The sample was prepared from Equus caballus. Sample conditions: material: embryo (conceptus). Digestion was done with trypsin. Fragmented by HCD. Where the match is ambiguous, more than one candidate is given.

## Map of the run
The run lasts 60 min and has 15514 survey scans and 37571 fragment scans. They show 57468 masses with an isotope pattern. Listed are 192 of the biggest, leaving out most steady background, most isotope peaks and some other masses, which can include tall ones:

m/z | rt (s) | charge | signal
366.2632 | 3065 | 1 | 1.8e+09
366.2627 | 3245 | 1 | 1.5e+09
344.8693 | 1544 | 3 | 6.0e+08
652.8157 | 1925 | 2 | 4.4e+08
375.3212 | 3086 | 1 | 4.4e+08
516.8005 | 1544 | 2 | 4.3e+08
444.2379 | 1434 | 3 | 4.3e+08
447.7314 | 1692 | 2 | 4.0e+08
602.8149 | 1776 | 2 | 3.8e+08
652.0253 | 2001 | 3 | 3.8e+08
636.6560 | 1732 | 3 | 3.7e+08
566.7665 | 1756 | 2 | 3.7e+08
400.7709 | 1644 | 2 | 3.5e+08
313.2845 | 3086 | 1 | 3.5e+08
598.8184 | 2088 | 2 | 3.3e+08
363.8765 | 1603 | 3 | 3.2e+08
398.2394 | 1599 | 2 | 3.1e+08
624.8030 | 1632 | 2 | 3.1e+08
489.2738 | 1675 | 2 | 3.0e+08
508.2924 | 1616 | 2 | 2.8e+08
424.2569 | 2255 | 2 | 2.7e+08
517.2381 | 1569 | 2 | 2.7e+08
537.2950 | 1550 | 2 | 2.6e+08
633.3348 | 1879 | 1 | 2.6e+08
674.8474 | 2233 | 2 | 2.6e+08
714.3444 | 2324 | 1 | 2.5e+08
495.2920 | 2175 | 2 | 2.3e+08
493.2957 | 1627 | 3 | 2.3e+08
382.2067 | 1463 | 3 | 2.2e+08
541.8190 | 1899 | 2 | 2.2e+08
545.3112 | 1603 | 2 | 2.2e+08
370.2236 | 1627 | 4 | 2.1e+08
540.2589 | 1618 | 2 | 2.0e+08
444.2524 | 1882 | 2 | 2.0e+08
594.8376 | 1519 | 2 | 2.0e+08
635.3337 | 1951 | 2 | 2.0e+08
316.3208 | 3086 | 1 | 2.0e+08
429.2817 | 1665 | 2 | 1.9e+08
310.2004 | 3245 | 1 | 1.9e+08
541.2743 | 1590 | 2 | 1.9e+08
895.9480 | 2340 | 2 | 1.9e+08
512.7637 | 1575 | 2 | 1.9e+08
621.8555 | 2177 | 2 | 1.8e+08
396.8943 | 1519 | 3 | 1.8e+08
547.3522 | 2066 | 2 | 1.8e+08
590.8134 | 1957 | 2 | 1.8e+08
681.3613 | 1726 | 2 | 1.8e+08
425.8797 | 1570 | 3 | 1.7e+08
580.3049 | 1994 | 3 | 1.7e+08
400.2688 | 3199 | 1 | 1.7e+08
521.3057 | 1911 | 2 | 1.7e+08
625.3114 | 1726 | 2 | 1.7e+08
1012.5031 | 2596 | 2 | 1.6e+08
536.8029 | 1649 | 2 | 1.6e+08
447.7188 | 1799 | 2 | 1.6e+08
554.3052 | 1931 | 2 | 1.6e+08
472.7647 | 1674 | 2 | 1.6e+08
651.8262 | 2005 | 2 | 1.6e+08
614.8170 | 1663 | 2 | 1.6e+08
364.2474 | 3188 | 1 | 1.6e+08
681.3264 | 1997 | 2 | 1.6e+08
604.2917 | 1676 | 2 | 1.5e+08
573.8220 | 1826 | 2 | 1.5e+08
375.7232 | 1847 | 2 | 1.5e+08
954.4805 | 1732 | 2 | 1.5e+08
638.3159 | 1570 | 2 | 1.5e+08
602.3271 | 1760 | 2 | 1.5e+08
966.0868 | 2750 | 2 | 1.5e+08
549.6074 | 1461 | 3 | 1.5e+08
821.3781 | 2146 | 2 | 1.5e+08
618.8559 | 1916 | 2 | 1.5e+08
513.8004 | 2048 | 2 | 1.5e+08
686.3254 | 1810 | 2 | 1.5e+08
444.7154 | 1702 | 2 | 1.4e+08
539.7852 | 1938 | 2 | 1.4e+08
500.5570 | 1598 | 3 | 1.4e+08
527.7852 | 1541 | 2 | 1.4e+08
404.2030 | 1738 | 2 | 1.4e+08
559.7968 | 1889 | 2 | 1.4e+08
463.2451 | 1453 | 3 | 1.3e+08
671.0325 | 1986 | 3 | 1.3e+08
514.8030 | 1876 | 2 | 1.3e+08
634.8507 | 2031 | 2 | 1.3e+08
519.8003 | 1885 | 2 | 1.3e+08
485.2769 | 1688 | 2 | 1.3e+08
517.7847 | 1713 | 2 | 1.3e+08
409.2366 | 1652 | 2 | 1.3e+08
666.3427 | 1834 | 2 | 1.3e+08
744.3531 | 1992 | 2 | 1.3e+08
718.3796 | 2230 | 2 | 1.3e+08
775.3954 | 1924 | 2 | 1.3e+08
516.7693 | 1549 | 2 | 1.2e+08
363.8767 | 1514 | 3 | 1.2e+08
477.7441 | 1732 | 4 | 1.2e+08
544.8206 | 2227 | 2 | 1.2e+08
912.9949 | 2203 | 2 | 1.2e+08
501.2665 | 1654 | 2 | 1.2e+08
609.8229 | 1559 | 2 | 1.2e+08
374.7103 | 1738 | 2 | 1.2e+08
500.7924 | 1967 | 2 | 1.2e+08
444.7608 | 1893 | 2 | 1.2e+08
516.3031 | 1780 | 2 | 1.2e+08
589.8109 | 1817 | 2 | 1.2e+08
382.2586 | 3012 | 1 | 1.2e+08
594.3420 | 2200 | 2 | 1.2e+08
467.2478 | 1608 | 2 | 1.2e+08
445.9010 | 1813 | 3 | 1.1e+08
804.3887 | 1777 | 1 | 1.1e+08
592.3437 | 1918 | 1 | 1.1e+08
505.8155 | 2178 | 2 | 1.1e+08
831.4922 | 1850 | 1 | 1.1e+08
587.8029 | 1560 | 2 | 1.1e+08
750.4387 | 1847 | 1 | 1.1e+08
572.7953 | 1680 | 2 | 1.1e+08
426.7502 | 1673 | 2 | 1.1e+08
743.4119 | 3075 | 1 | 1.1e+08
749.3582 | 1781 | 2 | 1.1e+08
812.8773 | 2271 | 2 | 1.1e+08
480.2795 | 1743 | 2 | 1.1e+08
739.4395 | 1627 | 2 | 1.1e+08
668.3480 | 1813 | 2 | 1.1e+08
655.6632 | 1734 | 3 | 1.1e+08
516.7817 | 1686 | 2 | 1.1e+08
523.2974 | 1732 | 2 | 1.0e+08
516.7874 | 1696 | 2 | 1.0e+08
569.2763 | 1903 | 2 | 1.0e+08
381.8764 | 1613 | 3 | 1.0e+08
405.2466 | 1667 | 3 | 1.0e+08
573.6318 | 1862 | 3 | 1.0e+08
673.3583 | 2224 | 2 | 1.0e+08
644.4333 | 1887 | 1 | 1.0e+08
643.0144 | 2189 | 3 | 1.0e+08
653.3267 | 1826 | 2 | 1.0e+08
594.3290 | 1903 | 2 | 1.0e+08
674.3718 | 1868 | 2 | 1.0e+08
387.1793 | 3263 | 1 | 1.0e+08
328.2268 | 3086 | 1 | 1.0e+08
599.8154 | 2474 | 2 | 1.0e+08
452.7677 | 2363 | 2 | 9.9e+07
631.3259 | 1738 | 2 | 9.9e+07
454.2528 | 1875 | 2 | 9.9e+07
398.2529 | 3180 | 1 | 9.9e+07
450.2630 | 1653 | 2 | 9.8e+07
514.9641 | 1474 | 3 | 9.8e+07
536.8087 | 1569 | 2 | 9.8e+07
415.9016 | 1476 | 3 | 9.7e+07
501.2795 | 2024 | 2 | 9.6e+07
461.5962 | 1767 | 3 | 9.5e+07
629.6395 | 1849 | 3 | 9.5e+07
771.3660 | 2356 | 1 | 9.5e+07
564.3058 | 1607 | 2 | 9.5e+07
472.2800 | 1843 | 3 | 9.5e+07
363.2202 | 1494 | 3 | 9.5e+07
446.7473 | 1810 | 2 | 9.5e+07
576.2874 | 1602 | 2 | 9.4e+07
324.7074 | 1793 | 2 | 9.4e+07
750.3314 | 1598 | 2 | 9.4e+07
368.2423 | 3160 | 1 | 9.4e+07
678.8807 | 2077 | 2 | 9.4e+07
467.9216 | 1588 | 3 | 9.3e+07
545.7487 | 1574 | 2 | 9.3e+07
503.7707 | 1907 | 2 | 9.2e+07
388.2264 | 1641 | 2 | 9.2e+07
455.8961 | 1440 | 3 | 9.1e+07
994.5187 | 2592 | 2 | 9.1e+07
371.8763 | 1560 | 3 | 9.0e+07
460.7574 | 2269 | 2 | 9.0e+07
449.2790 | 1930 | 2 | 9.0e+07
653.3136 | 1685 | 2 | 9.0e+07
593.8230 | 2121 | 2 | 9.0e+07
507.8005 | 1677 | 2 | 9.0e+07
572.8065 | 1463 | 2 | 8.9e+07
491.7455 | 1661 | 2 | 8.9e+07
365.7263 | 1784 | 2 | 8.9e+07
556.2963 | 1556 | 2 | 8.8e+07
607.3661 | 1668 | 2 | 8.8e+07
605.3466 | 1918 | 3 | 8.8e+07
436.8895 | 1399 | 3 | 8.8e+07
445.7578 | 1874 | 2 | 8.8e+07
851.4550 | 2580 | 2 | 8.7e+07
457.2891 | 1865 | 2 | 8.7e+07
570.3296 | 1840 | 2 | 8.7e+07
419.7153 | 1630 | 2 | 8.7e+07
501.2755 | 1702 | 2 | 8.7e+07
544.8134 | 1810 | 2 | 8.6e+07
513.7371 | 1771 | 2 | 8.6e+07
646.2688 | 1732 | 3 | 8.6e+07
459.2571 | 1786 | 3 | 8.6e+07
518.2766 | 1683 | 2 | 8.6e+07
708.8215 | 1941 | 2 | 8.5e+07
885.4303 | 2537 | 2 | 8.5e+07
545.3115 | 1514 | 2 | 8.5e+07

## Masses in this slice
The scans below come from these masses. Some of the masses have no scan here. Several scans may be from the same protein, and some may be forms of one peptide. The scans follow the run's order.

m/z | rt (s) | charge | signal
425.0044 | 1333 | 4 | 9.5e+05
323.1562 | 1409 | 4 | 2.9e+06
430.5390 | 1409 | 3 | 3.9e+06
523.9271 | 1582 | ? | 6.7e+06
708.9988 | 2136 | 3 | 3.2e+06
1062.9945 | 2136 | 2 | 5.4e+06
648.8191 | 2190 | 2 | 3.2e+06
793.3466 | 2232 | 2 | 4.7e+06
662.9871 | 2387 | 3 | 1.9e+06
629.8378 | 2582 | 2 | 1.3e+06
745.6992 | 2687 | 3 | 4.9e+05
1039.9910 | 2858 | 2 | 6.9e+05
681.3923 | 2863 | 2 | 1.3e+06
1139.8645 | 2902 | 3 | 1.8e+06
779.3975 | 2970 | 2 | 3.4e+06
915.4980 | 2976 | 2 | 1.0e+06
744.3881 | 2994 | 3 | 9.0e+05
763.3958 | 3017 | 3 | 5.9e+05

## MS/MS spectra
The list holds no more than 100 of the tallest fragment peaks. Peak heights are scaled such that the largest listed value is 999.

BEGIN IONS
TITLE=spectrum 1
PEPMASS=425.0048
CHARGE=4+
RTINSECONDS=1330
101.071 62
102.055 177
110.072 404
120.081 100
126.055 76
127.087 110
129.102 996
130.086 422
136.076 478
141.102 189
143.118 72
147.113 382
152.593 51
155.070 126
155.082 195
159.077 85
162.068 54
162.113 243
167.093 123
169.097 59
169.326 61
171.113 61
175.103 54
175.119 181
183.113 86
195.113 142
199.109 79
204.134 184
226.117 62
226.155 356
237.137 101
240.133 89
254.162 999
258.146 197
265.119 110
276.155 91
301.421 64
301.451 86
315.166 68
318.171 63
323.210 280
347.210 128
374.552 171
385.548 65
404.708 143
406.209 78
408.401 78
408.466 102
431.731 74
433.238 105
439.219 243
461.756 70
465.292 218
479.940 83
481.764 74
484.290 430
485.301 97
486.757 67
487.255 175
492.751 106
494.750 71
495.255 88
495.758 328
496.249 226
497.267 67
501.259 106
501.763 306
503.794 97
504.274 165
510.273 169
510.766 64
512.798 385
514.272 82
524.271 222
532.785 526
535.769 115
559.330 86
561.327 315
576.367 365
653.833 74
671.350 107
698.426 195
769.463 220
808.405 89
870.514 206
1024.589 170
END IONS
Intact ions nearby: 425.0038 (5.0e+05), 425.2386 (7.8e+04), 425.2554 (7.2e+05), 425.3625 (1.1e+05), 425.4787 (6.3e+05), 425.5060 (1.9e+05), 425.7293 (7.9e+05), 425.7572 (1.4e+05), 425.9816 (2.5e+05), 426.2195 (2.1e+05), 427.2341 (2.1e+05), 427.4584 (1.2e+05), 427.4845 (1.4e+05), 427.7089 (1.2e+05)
Potential peptides:
1. RPPPKPGPTAGRPQLK (confidence 99%)
From: Small ribosomal subunit protein uS12m (MRPS12, F7BBW5)
What each peak is: 254.162 [b2], 129.102 [y1-H2O], 484.290 [y9++], 130.086 [y1-NH3], 512.798 [y10++], 147.113 [y1], 576.367 [b5], 561.327 [y11++], 323.210 [internal PPK], 769.463 [y7], 870.514 [y8], 698.426 [y6], 374.552 [y11+++], 1024.589 [y10], 237.137 [b2-NH3], 503.794 [y10-H2O++], 485.301 [y4], 559.330 [b5-NH3], 479.940 [b14+++], 101.071 [Q immonium]

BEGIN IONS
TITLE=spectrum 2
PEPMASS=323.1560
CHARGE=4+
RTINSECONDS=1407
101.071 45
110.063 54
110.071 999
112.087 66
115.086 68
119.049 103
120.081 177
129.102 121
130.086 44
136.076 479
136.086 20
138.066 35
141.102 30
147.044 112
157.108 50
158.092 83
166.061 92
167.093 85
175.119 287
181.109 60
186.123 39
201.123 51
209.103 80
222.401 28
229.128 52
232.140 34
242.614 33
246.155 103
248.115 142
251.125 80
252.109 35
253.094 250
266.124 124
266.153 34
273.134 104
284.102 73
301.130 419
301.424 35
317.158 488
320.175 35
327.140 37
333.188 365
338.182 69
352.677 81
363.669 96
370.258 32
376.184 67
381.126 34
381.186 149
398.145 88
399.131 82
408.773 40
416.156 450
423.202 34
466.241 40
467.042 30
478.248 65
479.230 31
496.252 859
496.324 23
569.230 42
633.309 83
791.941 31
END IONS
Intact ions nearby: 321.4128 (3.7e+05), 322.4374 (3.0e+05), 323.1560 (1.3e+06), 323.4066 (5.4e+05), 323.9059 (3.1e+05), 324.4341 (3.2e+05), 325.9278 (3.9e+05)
Potential peptides:
1. YHDLGAHYSAR (confidence 99%)
From: NADH dehydrogenase [ubiquinone] 1 beta subcomplex subunit 10 (NDUFB10, F6W720)
What each peak is: 110.071 [H immonium], 496.252 [y4], 317.158 [y5++], 136.076 [Y immonium], 416.156 [b3], 301.130 [b2], 333.188 [y3], 175.119 [y1], 253.094 [internal HD], 381.186 [y7++], 266.124 [internal GAH], 273.134 [a2], 246.155 [y2], 398.145 [b3-H2O], 158.092 [y1-NH3], 633.309 [y5], 352.677 [y6++], 209.103 [internal AH], 376.184 [y10+++], 112.087 [R-NH3 immonium], 181.109 [internal AH-CO], 229.128 [y2-NH3], 157.108 [y1-H2O], 423.202 [internal HDLG]

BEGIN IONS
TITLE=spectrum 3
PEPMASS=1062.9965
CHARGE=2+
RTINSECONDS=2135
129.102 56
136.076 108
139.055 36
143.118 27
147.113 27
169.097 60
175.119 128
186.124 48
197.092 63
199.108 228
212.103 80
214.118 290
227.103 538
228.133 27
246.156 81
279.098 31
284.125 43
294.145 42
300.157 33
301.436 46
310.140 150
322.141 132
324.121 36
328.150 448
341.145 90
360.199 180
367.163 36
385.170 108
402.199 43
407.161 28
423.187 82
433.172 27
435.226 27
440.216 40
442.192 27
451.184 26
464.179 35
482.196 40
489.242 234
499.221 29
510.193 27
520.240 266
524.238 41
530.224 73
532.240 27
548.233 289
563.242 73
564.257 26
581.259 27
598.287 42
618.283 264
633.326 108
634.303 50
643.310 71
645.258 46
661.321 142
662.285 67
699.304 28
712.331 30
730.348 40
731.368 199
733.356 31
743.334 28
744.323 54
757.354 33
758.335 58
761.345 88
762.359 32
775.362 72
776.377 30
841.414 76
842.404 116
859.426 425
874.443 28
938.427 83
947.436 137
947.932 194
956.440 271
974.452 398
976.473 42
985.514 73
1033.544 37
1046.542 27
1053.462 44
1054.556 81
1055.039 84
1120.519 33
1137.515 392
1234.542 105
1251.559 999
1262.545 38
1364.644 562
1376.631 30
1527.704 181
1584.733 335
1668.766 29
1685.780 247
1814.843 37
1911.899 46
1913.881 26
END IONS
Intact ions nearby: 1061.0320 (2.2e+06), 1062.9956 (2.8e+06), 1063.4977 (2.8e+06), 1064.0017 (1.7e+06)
Potential peptides:
1. VNPETGYINYDQLEENAR (confidence 99%)
From: Serine hydroxymethyltransferase (SHMT1, A0A9L0TGS9)
What each peak is: 1251.559 [y10], 1364.644 [y11], 227.103 [internal PE], 328.150 [internal PET], 859.426 [y7], 974.452 [y8], 1137.515 [y9], 1584.733 [y13], 214.118 [b2], 548.233 [internal PETGY], 956.440 [y16++], 520.240 [internal YDQL], 618.283 [y5], 1685.780 [y14], 489.242 [y4], 199.108 [internal PE-CO], 731.368 [y6], 947.932 [y16-NH3++], 1527.704 [y12], 360.199 [y3], 310.140 [internal PET-H2O], 661.321 [internal PETGYI], 947.436 [y16-H2O++], 322.141 [internal TGY], 175.119 [y1], 842.404 [y7-NH3], 136.076 [Y immonium], 385.170 [internal PETG], 1234.542 [y10-NH3], 341.145 [internal NPE], 761.345 [b7], 423.187 [b4-NH3], 246.156 [y2], 212.103 [internal NP], 841.414 [y7-H2O], 197.092 [b2-NH3], 744.323 [b7-NH3], 186.124 [a2], 294.145 [b3-NH3], 598.287 [b6], 524.238 [b5-NH3], 440.216 [b4], 279.098 [internal YD], 733.356 [a7], 743.334 [b7-H2O], 442.192 [internal NPET], 581.259 [b6-NH3], 435.226 [internal TGYI], 228.133 [internal IN], 451.184 [internal ETGY]

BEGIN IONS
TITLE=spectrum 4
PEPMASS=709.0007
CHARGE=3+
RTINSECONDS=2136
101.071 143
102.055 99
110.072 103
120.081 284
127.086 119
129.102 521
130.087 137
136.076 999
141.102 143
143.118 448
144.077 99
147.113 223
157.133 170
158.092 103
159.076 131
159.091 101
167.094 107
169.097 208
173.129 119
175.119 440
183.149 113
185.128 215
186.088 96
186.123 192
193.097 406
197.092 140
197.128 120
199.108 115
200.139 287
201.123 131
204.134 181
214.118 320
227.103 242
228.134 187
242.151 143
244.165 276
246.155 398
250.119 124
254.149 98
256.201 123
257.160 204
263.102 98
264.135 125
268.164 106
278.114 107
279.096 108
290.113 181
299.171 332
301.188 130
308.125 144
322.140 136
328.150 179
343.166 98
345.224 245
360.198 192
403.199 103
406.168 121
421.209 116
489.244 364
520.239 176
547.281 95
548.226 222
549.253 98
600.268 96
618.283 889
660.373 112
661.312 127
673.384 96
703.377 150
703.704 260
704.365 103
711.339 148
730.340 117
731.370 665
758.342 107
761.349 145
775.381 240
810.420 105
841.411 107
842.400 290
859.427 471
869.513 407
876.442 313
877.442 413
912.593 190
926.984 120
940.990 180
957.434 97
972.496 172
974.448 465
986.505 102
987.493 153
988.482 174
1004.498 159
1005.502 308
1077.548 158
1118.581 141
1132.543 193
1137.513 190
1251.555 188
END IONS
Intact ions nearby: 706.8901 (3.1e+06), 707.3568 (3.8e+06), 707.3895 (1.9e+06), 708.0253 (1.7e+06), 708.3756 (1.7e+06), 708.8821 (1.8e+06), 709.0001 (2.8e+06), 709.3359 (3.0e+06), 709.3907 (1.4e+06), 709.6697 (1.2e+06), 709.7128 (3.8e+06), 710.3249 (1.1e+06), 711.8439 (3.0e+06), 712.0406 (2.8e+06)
The same neutral mass as scan 3, in a different charge state and at about the same time. Recurring here: that scan's y3, y4, y5, y6, y7, y8, y9 and y10.
Potential peptides:
1. VNPETGYINYDQLEENAR (confidence 99%)
From: Serine hydroxymethyltransferase (SHMT1, A0A9L0TGS9)
What each peak is: 136.076 [Y immonium], 618.283 [y5], 731.370 [y6], 859.427 [y7], 974.448 [y8], 175.119 [y1], 246.155 [y2], 489.244 [y4], 214.118 [b2], 842.400 [y7-NH3], 360.198 [y3], 186.123 [a2], 1137.513 [y9], 1251.555 [y10], 328.150 [internal PET], 520.239 [internal YDQL], 988.482 [b9], 761.349 [b7], 101.071 [Q immonium], 197.092 [b2-NH3], 322.140 [internal TGY], 421.209 [y7-H2O++], 841.411 [y7-H2O], 158.092 [y1-NH3], 102.055 [E immonium], 343.166 [y3-NH3], 957.434 [y8-NH3], 600.268 [y5-H2O]

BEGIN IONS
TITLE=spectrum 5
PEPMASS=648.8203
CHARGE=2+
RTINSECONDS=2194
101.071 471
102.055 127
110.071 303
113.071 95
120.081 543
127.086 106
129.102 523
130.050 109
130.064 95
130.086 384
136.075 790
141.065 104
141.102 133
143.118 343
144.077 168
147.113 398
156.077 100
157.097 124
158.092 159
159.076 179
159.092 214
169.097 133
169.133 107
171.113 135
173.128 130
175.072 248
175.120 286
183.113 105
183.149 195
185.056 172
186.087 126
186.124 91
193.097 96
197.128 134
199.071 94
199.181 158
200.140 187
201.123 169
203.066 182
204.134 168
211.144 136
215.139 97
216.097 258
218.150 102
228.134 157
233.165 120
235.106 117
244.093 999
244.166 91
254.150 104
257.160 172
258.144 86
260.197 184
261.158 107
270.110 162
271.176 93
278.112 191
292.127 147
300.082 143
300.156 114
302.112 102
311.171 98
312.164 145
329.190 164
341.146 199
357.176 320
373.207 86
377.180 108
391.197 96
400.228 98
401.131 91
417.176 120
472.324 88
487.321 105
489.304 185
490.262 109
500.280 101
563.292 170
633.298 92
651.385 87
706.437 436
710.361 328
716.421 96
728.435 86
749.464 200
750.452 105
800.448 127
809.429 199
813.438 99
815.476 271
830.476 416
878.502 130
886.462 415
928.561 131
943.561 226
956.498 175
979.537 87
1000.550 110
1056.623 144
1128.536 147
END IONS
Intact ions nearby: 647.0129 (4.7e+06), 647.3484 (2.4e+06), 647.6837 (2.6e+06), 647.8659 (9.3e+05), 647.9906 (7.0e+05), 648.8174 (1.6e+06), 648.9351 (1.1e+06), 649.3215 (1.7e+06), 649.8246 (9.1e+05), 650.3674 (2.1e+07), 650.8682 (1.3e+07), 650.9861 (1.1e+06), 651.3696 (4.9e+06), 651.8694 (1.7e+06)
Potential peptides:
1. DSDTEVYNIIK (confidence 99%)
From: Serine hydroxymethyltransferase (SHMT1, A0A9L0TGS9)
What each peak is: 136.075 [Y immonium], 129.102 [y1-H2O], 147.113 [y1], 130.086 [y1-NH3], 175.072 [a2], 749.464 [y6], 260.197 [y2], 203.066 [b2], 185.056 [b2-H2O], 300.082 [b3-H2O], 878.502 [y7], 102.055 [E immonium], 487.321 [y4], 401.131 [b4-H2O], 979.537 [y8]

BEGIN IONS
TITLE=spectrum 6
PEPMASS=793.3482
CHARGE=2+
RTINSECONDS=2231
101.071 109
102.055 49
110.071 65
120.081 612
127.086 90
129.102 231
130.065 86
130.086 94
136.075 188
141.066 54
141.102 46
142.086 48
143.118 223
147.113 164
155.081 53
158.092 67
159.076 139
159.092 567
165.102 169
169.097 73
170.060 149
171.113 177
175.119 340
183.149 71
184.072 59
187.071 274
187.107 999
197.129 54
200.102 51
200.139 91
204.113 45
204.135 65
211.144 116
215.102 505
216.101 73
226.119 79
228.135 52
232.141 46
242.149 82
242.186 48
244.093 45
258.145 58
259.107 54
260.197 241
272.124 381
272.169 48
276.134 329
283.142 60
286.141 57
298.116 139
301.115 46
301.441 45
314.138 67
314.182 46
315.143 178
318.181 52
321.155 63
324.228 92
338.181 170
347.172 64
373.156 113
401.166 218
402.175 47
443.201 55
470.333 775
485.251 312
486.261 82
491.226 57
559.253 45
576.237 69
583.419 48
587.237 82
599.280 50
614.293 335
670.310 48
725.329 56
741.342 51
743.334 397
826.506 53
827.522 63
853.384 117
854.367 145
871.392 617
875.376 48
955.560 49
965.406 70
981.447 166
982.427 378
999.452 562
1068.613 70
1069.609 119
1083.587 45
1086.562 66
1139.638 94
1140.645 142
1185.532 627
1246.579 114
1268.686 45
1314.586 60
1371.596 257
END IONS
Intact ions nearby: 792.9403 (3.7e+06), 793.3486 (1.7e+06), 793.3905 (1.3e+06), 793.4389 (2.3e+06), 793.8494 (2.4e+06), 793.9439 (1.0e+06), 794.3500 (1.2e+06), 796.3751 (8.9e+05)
Potential peptides:
1. DVGEWQQEEFYR (confidence 99%)
From: Heat shock protein 75 kDa, mitochondrial (TRAP1, A0A9L0RFV7)
What each peak is: 187.107 [a2], 1185.532 [y8], 871.392 [y6], 120.081 [F immonium], 159.092 [W immonium], 999.452 [y7], 215.102 [b2], 743.334 [y5], 272.124 [b3], 982.427 [y7-NH3], 175.119 [y1], 614.293 [y4], 485.251 [y3], 187.071 [internal GE], 1371.596 [y10], 401.166 [b4], 136.075 [Y immonium], 315.143 [internal WQ], 338.181 [y2], 981.447 [y7-H2O], 854.367 [y6-NH3], 159.076 [internal GE-CO], 853.384 [y6-H2O], 101.071 [Q immonium], 158.092 [y1-NH3], 321.155 [y2-NH3], 491.226 [y7-H2O++], 286.141 [internal VGE], 725.329 [y5-H2O], 443.201 [internal WQQ], 102.055 [E immonium]

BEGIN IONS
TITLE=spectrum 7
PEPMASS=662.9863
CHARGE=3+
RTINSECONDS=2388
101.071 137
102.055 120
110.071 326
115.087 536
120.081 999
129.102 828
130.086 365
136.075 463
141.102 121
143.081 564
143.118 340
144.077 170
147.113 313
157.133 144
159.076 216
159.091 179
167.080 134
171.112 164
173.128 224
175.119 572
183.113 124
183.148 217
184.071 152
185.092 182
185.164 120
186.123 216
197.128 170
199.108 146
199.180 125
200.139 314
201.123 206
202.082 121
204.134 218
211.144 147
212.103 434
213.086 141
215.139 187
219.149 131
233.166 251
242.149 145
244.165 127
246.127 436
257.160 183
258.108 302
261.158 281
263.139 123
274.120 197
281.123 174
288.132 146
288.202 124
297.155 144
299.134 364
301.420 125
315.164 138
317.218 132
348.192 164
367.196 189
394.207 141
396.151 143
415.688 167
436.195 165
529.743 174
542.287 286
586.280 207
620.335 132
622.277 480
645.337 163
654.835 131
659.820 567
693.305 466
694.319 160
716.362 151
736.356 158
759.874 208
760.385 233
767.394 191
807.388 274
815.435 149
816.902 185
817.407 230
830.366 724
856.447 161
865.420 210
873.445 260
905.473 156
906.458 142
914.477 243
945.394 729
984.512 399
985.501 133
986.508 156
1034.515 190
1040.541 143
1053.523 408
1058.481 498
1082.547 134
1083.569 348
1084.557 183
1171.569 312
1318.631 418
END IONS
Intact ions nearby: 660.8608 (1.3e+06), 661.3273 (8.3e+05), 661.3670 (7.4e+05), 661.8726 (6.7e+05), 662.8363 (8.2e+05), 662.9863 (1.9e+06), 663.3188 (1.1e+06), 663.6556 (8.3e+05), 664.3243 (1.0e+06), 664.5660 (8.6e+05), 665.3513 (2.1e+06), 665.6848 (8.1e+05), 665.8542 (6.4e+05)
Potential peptides:
1. AADPNSIFLIDHAWTC[Carbamidomethyl]R (confidence 99%)
From: Tubulin tyrosine ligase like 12 (TTLL12, F6WRP1)
What each peak is: 120.081 [F immonium], 945.394 [y7], 830.366 [y6], 175.119 [y1], 659.820 [y10++], 143.081 [b2], 115.087 [a2], 1058.481 [y8], 622.277 [y4], 693.305 [y5], 1318.631 [y10], 299.134 [internal PNS], 110.071 [H immonium], 1171.569 [y9], 258.108 [b3], 817.407 [y13++ iso1], 865.420 [y14++], 759.874 [y12++], 586.280 [y9++], 816.902 [y13++], 159.091 [W immonium], 281.123 [internal PNS-H2O], 529.743 [y8++], 415.688 [y6++], 436.195 [y3], 348.192 [internal SIF], 716.362 [y11++], 297.155 [internal NSI-H2O], 315.164 [internal NSI]

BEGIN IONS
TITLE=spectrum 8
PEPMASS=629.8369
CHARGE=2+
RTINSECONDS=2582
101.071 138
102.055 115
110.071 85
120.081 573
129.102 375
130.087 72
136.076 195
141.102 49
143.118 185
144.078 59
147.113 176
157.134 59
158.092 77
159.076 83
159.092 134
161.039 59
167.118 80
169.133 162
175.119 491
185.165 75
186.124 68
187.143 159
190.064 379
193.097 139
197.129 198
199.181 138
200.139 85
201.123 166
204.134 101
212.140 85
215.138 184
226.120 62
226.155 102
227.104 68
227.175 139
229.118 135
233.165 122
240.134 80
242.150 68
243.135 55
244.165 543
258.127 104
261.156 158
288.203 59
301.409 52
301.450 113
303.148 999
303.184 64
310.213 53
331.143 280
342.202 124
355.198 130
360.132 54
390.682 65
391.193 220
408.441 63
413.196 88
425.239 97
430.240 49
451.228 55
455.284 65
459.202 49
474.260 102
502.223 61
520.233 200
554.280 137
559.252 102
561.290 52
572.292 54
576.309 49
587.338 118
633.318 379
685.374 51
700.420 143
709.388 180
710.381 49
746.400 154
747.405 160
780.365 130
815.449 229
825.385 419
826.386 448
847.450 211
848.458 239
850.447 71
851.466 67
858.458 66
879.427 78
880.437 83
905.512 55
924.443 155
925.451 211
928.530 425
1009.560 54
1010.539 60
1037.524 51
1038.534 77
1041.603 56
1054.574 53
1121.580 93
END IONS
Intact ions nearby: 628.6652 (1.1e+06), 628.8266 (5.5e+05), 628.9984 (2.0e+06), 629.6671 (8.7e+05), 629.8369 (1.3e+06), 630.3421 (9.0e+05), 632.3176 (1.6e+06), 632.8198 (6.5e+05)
Potential peptides:
1. [Carbamidomethyl]-C[Carbamidomethyl]IIDILTEPK (confidence 70%)
2. something else (confidence 30%)
From: Furin (FURIN, F7DHR9), if the peptide is right
What each peak is: 303.148 [a2], 244.165 [y2], 928.530 [y8], 190.064 [a1], 129.102 [y1-H2O], 331.143 [b2], 815.449 [y7], 147.113 [y1], 700.420 [y6], 355.198 [y3-H2O], 342.202 [y6-NH3++], 587.338 [y5], 102.055 [E immonium], 226.155 [y2-H2O], 474.260 [y4], 559.252 [b4], 130.087 [y1-NH3], 455.284 [internal IIDI]

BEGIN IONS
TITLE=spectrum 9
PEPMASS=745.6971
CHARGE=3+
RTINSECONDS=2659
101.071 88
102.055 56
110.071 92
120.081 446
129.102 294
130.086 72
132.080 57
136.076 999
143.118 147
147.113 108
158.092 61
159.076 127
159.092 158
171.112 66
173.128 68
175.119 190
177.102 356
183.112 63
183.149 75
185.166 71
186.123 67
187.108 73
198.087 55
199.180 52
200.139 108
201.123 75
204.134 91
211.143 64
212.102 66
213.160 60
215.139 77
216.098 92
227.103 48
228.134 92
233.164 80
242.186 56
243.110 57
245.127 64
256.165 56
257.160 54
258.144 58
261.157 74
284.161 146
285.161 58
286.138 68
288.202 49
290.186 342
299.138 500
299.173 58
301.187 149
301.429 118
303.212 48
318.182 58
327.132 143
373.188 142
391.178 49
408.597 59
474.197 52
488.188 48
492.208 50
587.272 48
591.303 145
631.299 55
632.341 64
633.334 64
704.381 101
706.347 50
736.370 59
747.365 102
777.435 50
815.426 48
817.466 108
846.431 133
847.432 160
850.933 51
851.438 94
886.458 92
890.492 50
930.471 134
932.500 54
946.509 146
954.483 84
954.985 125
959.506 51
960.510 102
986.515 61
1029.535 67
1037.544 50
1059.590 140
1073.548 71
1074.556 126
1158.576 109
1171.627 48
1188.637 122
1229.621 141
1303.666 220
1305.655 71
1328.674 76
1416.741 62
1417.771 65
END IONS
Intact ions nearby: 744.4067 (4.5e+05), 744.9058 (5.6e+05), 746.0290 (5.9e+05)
Potential peptides:
1. YYGGTEFIDELELLC[Carbamidomethyl]QKR at M+1 (confidence 99%)
From: Serine hydroxymethyltransferase (SHMT1, A0A9L0TGS9)
What each peak is: 136.076 [Y immonium], 299.138 [a2], 120.081 [F immonium], 1303.666 [y10], 175.119 [y1], 946.509 [y7], 591.303 [y4], 327.132 [b2], 1059.590 [y8], 954.985 [y16++ iso1], 1188.637 [y9], 817.466 [y6], 704.381 [y5], 216.098 [internal GGT], 101.071 [Q immonium], 954.483 [y16++], 1416.741 [y11], 158.092 [y1-NH3], 102.055 [E immonium], 198.087 [internal GGT-H2O], 303.212 [y2]

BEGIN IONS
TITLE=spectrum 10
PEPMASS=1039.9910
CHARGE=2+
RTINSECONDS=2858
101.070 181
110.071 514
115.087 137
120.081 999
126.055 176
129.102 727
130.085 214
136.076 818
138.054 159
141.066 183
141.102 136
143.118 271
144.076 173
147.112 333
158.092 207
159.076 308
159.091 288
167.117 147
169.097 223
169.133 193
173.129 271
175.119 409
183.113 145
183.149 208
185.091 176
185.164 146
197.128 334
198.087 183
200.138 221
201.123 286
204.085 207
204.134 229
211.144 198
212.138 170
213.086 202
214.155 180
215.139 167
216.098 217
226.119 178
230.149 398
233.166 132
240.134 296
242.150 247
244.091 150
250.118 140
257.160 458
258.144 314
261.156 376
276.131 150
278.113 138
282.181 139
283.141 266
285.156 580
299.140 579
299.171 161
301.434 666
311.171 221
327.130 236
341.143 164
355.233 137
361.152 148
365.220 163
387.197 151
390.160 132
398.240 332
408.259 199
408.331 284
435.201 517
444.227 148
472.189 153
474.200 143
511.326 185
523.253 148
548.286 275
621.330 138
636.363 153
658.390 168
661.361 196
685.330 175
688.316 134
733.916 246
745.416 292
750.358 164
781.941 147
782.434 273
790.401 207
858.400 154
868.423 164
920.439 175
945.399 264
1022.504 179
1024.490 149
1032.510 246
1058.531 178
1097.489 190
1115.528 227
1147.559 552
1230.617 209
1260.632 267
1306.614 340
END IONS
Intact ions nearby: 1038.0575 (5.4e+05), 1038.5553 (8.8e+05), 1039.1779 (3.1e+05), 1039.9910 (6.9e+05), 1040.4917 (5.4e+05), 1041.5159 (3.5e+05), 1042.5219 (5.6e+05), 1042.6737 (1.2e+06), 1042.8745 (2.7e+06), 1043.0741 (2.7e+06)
Potential peptides:
1. YYGGTEFIDELELLC[Carbamidomethyl]QK at M+1 (confidence 99%)
From: Serine hydroxymethyltransferase (SHMT1, A0A9L0TGS9)
What each peak is: 120.081 [F immonium], 136.076 [Y immonium], 129.102 [y1-H2O], 299.140 [a2], 1147.559 [y9], 435.201 [y3], 257.160 [y2-H2O], 147.112 [y1], 258.144 [y2-NH3], 548.286 [y4], 1260.632 [y10], 1032.510 [y8], 327.130 [b2], 216.098 [internal GGT], 130.085 [y1-NH3], 790.401 [y6], 661.361 [y5], 198.087 [internal GGT-H2O], 101.070 [Q immonium], 278.113 [internal YGG]

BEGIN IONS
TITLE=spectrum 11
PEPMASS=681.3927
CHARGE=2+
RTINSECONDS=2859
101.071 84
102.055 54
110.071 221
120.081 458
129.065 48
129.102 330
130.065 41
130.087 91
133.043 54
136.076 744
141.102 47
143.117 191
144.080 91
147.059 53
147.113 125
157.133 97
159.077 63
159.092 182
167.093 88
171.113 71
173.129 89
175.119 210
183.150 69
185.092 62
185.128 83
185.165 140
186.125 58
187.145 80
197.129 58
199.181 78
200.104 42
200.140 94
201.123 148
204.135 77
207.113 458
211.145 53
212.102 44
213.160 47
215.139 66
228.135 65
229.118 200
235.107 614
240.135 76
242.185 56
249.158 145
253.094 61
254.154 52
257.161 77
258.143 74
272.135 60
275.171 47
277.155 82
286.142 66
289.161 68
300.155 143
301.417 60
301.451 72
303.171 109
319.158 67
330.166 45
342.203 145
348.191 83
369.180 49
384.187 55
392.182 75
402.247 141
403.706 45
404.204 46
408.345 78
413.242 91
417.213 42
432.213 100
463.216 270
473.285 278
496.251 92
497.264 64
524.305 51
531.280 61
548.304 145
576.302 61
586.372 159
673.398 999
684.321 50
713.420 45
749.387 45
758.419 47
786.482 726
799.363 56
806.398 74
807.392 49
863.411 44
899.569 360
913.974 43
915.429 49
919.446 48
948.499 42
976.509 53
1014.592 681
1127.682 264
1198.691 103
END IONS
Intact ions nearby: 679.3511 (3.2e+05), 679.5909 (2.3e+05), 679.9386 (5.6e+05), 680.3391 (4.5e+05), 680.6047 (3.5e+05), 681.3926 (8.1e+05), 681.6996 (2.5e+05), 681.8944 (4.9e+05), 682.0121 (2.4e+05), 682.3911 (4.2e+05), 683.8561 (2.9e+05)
Potential peptides:
1. YAIDLLSLALNR (confidence 99%)
From: 3-keto-steroid reductase/17-beta-hydroxysteroid dehydrogenase 7 (HSD17B7, F6RST7)
What each peak is: 673.398 [y6], 136.076 [Y immonium], 786.482 [y7], 1014.592 [y9], 235.107 [b2], 207.113 [a2], 899.569 [y8], 473.285 [y4], 463.216 [b4], 1127.682 [y10], 175.119 [y1], 229.118 [internal ID], 586.372 [y5], 201.123 [internal LS], 342.203 [internal IDL], 548.304 [a5], 300.155 [internal AID], 402.247 [y3], 157.133 [internal AI-CO], 200.140 [internal LN-CO], 413.242 [internal AIDL], 173.129 [internal LS-CO], 185.128 [internal AI], 348.191 [b3], 289.161 [y2], 228.135 [internal LN], 576.302 [b5], 272.135 [y2-NH3]

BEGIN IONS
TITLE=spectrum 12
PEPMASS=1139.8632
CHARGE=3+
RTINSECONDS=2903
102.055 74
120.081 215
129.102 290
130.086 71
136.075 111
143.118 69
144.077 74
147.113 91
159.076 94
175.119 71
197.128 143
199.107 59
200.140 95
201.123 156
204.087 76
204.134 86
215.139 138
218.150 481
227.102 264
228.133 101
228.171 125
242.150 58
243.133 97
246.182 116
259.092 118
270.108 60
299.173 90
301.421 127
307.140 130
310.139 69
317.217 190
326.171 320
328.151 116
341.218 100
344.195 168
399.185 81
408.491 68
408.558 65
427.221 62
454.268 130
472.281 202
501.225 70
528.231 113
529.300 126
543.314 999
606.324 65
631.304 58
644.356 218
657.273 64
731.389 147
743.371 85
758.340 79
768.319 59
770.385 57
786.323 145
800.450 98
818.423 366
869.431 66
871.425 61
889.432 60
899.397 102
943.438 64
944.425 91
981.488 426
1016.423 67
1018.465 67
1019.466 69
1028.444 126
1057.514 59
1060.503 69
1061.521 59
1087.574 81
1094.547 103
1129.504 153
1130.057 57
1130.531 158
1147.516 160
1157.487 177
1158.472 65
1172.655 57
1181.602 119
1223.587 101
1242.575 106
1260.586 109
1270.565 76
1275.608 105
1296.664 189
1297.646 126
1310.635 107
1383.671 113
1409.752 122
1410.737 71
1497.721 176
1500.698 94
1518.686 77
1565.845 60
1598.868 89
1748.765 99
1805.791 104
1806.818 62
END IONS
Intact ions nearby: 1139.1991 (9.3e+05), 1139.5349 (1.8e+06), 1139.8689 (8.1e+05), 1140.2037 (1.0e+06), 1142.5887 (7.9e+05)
Potential peptides:
1. ITFPETAEEELEEIASENSDSIYSSTPEVKA at M+2 (confidence 95%)
2. ITFPETAEEELEEIASEN[Deamidated]SDSIYSSTPEVKA at M+1 (confidence 5%)
From: Serine-threonine kinase receptor-associated protein (STRAP, F6T5Q6)
What each peak is (best match): 543.314 [y5], 218.150 [y2], 981.488 [y9], 818.423 [y8], 326.171 [internal PEV], 227.102 [internal PE], 644.356 [y6], 120.081 [F immonium], 317.217 [y3], 1497.721 [y14], 344.195 [b3-H2O], 1147.516 [b10], 201.123 [y2-NH3], 1129.504 [b10-H2O], 731.389 [y7], 197.128 [b2-H2O], 215.139 [b2], 454.268 [internal PEVK], 228.171 [internal VK], 1181.602 [y11], 259.092 [internal EE], 328.151 [internal PET], 528.231 [internal PETAE], 1383.671 [y13], 136.075 [Y immonium], 1260.586 [b11], 1242.575 [b11-H2O], 243.133 [internal EL], 200.140 [y2-H2O], 159.076 [internal AS], 1500.698 [b13-H2O], 399.185 [internal PETA], 1518.686 [b13], 102.055 [E immonium], 310.139 [internal PET-H2O], 1019.466 [b9 iso1], 1018.465 [b9], 657.273 [internal PETAEE], 427.221 [internal TPEV], 871.425 [b8-H2O], 889.432 [b8], 199.107 [internal TP]

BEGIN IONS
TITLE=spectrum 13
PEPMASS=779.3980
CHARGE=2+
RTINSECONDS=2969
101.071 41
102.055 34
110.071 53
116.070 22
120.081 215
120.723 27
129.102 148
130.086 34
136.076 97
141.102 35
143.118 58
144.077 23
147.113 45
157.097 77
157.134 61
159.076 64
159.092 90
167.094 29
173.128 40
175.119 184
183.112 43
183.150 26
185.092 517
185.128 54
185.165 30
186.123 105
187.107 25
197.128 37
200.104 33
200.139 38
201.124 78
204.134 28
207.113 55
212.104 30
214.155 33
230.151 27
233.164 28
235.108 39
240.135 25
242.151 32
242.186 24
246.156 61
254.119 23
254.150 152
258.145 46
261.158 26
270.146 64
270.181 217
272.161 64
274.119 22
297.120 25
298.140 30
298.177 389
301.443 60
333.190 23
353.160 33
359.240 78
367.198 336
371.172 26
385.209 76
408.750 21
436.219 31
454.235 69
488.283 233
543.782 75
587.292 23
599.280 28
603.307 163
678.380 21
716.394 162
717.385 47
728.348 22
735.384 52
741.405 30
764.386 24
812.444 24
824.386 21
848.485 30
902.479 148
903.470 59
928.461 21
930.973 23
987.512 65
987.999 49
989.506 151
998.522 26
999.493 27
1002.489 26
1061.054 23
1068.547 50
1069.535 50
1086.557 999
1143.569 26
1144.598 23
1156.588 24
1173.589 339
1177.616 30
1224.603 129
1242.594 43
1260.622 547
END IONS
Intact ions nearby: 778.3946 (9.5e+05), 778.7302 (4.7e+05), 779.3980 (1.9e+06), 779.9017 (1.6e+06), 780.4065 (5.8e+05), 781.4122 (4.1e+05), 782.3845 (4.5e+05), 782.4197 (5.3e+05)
Potential peptides:
1. [Acetyl]-AALSSPSWLDELAR (confidence 99%)
From: Metadherin (MTDH, F6ZU62)
What each peak is: 1086.557 [y9], 1260.622 [y11], 185.092 [b2], 298.177 [b3], 1173.589 [y10], 367.198 [b4-H2O], 488.283 [y4], 270.181 [a3], 175.119 [y1], 603.307 [y5], 716.394 [y6], 254.150 [internal ALS-H2O], 989.506 [y8], 902.479 [y7], 159.092 [W immonium], 201.124 [internal LS], 359.240 [y3], 157.097 [a2], 385.209 [b4], 543.782 [y9++], 454.235 [b5-H2O], 272.161 [internal ALS], 246.156 [y2], 157.134 [internal AL-CO], 185.128 [internal AL], 1068.547 [y9-H2O], 1069.535 [y9-NH3], 183.112 [internal LS-H2O], 173.128 [internal LS-CO], 102.055 [E immonium], 353.160 [internal PSW-H2O], 599.280 [internal PSWLD], 371.172 [internal PSW], 274.119 [internal SW], 824.386 [b8-H2O]

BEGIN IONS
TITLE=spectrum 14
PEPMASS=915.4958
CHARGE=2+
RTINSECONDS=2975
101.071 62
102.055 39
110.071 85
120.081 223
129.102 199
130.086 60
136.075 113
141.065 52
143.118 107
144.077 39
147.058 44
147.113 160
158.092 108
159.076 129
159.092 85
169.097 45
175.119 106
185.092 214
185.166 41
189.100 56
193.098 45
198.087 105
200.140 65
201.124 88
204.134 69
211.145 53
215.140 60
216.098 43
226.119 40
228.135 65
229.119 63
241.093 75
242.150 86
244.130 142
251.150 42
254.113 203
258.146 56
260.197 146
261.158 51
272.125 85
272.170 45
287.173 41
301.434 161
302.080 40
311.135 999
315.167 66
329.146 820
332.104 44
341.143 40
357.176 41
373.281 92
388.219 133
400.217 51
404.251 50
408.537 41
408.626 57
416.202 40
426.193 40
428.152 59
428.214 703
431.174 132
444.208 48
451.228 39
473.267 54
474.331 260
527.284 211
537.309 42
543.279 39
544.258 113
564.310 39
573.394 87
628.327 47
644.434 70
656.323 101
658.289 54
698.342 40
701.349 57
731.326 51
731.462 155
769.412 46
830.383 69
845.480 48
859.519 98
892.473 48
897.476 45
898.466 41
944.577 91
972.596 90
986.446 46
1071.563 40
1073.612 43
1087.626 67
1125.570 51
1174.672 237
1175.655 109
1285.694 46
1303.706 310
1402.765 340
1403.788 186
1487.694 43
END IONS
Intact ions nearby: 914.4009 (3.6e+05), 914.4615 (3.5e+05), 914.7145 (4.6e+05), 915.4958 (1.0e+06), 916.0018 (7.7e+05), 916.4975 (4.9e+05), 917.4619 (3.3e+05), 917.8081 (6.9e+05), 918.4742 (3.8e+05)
Potential peptides:
1. [Acetyl]-AASGVVESDLQSAVTLLK (confidence 99%)
From: Neuroguidin (NGDN, A0A9L0R2M8)
What each peak is: 311.135 [b4-H2O], 329.146 [b4], 428.214 [b5], 1402.765 [y13], 1303.706 [y12], 474.331 [y4], 1174.672 [y11], 185.092 [b2], 527.284 [b6], 254.113 [b3-H2O], 129.102 [y1-H2O], 147.113 [y1], 731.462 [y7], 260.197 [y2], 244.130 [a3], 431.174 [internal VESD], 159.076 [internal AS], 198.087 [internal QS-H2O], 656.323 [b7], 859.519 [y8], 373.281 [y3], 972.596 [y9], 201.124 [internal VT], 573.394 [y5], 242.150 [internal LQ], 272.125 [b3], 644.434 [y6], 1087.626 [y10], 315.167 [internal ASGV], 229.119 [internal VE], 101.071 [Q immonium], 130.086 [y1-NH3], 215.140 [internal TL], 258.146 [internal SAV], 141.065 [internal AS-H2O], 400.217 [a5], 444.208 [internal SDLQ], 628.327 [a7], 1285.694 [y12-H2O], 216.098 [internal QS], 357.176 [internal DLQ], 102.055 [E immonium]

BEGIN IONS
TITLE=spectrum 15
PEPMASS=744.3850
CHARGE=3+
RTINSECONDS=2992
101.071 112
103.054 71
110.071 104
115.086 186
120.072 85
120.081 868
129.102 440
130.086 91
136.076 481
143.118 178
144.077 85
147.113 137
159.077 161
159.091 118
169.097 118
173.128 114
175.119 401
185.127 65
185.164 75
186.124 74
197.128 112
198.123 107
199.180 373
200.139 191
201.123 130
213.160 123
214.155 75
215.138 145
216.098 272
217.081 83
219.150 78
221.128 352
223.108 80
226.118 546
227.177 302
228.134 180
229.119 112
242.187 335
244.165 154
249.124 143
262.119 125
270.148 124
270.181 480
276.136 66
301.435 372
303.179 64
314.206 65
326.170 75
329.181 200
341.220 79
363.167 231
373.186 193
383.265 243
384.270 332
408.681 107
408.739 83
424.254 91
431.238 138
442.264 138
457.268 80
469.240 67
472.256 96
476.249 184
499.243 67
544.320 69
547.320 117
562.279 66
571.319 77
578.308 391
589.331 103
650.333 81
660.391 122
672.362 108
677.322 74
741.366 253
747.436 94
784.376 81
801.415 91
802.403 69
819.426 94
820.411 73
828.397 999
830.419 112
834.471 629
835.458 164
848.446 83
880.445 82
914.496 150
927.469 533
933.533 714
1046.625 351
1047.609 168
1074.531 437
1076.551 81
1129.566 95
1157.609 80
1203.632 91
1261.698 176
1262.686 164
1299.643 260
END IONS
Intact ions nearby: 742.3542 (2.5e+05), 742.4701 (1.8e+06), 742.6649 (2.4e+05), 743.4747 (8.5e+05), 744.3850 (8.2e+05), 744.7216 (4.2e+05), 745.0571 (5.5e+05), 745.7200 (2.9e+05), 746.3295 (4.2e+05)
Potential peptides:
1. TFNLLTELPQFVSYFQQR (confidence 99%)
From: Tubulin tyrosine ligase like 12 (TTLL12, F6WRP1)
What each peak is: 828.397 [y6], 120.081 [F immonium], 927.469 [y7], 136.076 [Y immonium], 1074.531 [y8], 175.119 [y1], 578.308 [y4], 221.128 [a2], 1299.643 [y10], 741.366 [y5], 363.167 [b3], 373.186 [internal PQF], 476.249 [b4], 914.496 [b8-H2O], 249.124 [b2], 442.264 [internal NLLT], 431.238 [y3], 101.071 [Q immonium], 672.362 [b6-H2O], 589.331 [b5], 472.256 [internal PQFV], 819.426 [b7], 801.415 [b7-H2O], 650.333 [y10++], 457.268 [internal LLTE], 1157.609 [b10], 341.220 [internal NLL], 571.319 [b5-H2O], 802.403 [b7-NH3], 303.179 [y2]

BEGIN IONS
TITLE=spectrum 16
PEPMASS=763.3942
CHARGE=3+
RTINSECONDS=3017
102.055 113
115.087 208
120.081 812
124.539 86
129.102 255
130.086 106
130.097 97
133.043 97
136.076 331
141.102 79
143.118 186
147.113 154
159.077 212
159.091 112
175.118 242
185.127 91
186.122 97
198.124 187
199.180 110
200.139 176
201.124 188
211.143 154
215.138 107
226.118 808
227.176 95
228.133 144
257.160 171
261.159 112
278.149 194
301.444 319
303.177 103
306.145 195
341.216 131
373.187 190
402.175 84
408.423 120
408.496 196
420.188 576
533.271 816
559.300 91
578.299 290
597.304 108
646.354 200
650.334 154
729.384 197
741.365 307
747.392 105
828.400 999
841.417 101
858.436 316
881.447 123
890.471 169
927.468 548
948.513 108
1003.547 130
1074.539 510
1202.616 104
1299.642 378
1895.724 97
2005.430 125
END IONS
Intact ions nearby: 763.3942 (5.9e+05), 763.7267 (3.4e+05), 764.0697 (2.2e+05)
Relative to scan 15, this peptide measures about 57.03 Da heavier. The peaks in common include that scan's y2, y4, y5, y6, y7, y8, y10 and y10++. Shifted by that mass: scan 15's b2 to 306.145, b3 to 420.188, b4 to 533.271, b5 to 646.354.
Potential peptides:
1. [Carbamidomethyl]-TFNLLTELPQFVSYFQQR (confidence 85%)
2. something else (confidence 15%)
From: Tubulin tyrosine ligase like 12 (TTLL12, F6WRP1)
What each peak is: 828.400 [y6], 533.271 [b4], 120.081 [F immonium], 226.118 [internal PQ], 420.188 [b3], 927.468 [y7], 1074.539 [y8], 1299.642 [y10], 136.076 [Y immonium], 858.436 [b7-H2O], 741.365 [y5], 578.299 [y4], 175.118 [y1], 159.077 [b1], 646.354 [b5], 729.384 [b6-H2O], 306.145 [b2], 278.149 [a2], 373.187 [internal PQF], 198.124 [internal PQ-CO], 200.139 [internal NL-CO], 211.143 [internal LP], 650.334 [y10++], 228.133 [internal NL], 341.216 [internal NLL], 102.055 [E immonium], 199.180 [internal LL-CO], 215.138 [internal LT], 747.392 [b6], 303.177 [y2], 227.176 [internal LL], 402.175 [b3-H2O]

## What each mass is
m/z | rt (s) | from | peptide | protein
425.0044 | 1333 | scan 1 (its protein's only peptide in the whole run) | RPPPKPGPTAGRPQLK | MRPS12 (rests on one peptide)
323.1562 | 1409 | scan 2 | YHDLGAHYSAR | NDUFB10
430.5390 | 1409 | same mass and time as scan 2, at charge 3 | YHDLGAHYSAR | NDUFB10
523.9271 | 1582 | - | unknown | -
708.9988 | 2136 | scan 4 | VNPETGYINYDQLEENAR | SHMT1
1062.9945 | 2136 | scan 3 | VNPETGYINYDQLEENAR | SHMT1
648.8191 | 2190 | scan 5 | DSDTEVYNIIK | SHMT1
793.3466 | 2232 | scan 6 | DVGEWQQEEFYR | TRAP1
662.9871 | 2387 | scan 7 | AADPNSIFLIDHAWTC[Carbamidomethyl]R | TTLL12
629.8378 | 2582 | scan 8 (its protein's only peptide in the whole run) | [Carbamidomethyl]-C[Carbamidomethyl]IIDILTEPK (uncertain) | FURIN, if the peptide is right (rests on one peptide)
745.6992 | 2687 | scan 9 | YYGGTEFIDELELLC[Carbamidomethyl]QKR at M+1 | SHMT1
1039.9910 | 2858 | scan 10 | YYGGTEFIDELELLC[Carbamidomethyl]QK at M+1 | SHMT1
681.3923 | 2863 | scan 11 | YAIDLLSLALNR | HSD17B7
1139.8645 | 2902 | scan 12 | ITFPETAEEELEEIASENSDSIYSSTPEVKA at M+2 | STRAP
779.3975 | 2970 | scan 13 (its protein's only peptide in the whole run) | [Acetyl]-AALSSPSWLDELAR | MTDH (rests on one peptide)
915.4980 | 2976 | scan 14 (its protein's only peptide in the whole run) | [Acetyl]-AASGVVESDLQSAVTLLK | NGDN (rests on one peptide)
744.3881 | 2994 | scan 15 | TFNLLTELPQFVSYFQQR | TTLL12
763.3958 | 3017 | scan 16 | [Carbamidomethyl]-TFNLLTELPQFVSYFQQR | TTLL12

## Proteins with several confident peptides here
- Scans 3, 4, 5, 9 and 10: 4 peptides of Serine hydroxymethyltransferase (SHMT1, A0A9L0TGS9). These scans cover residues 74-84, 128-145 and 220-237 of its 530 residues.
- Scans 7, 15 and 16: 2 peptides of Tubulin tyrosine ligase like 12 (TTLL12, F6WRP1). These scans cover residues 125-141 and 404-421 of its 658 residues.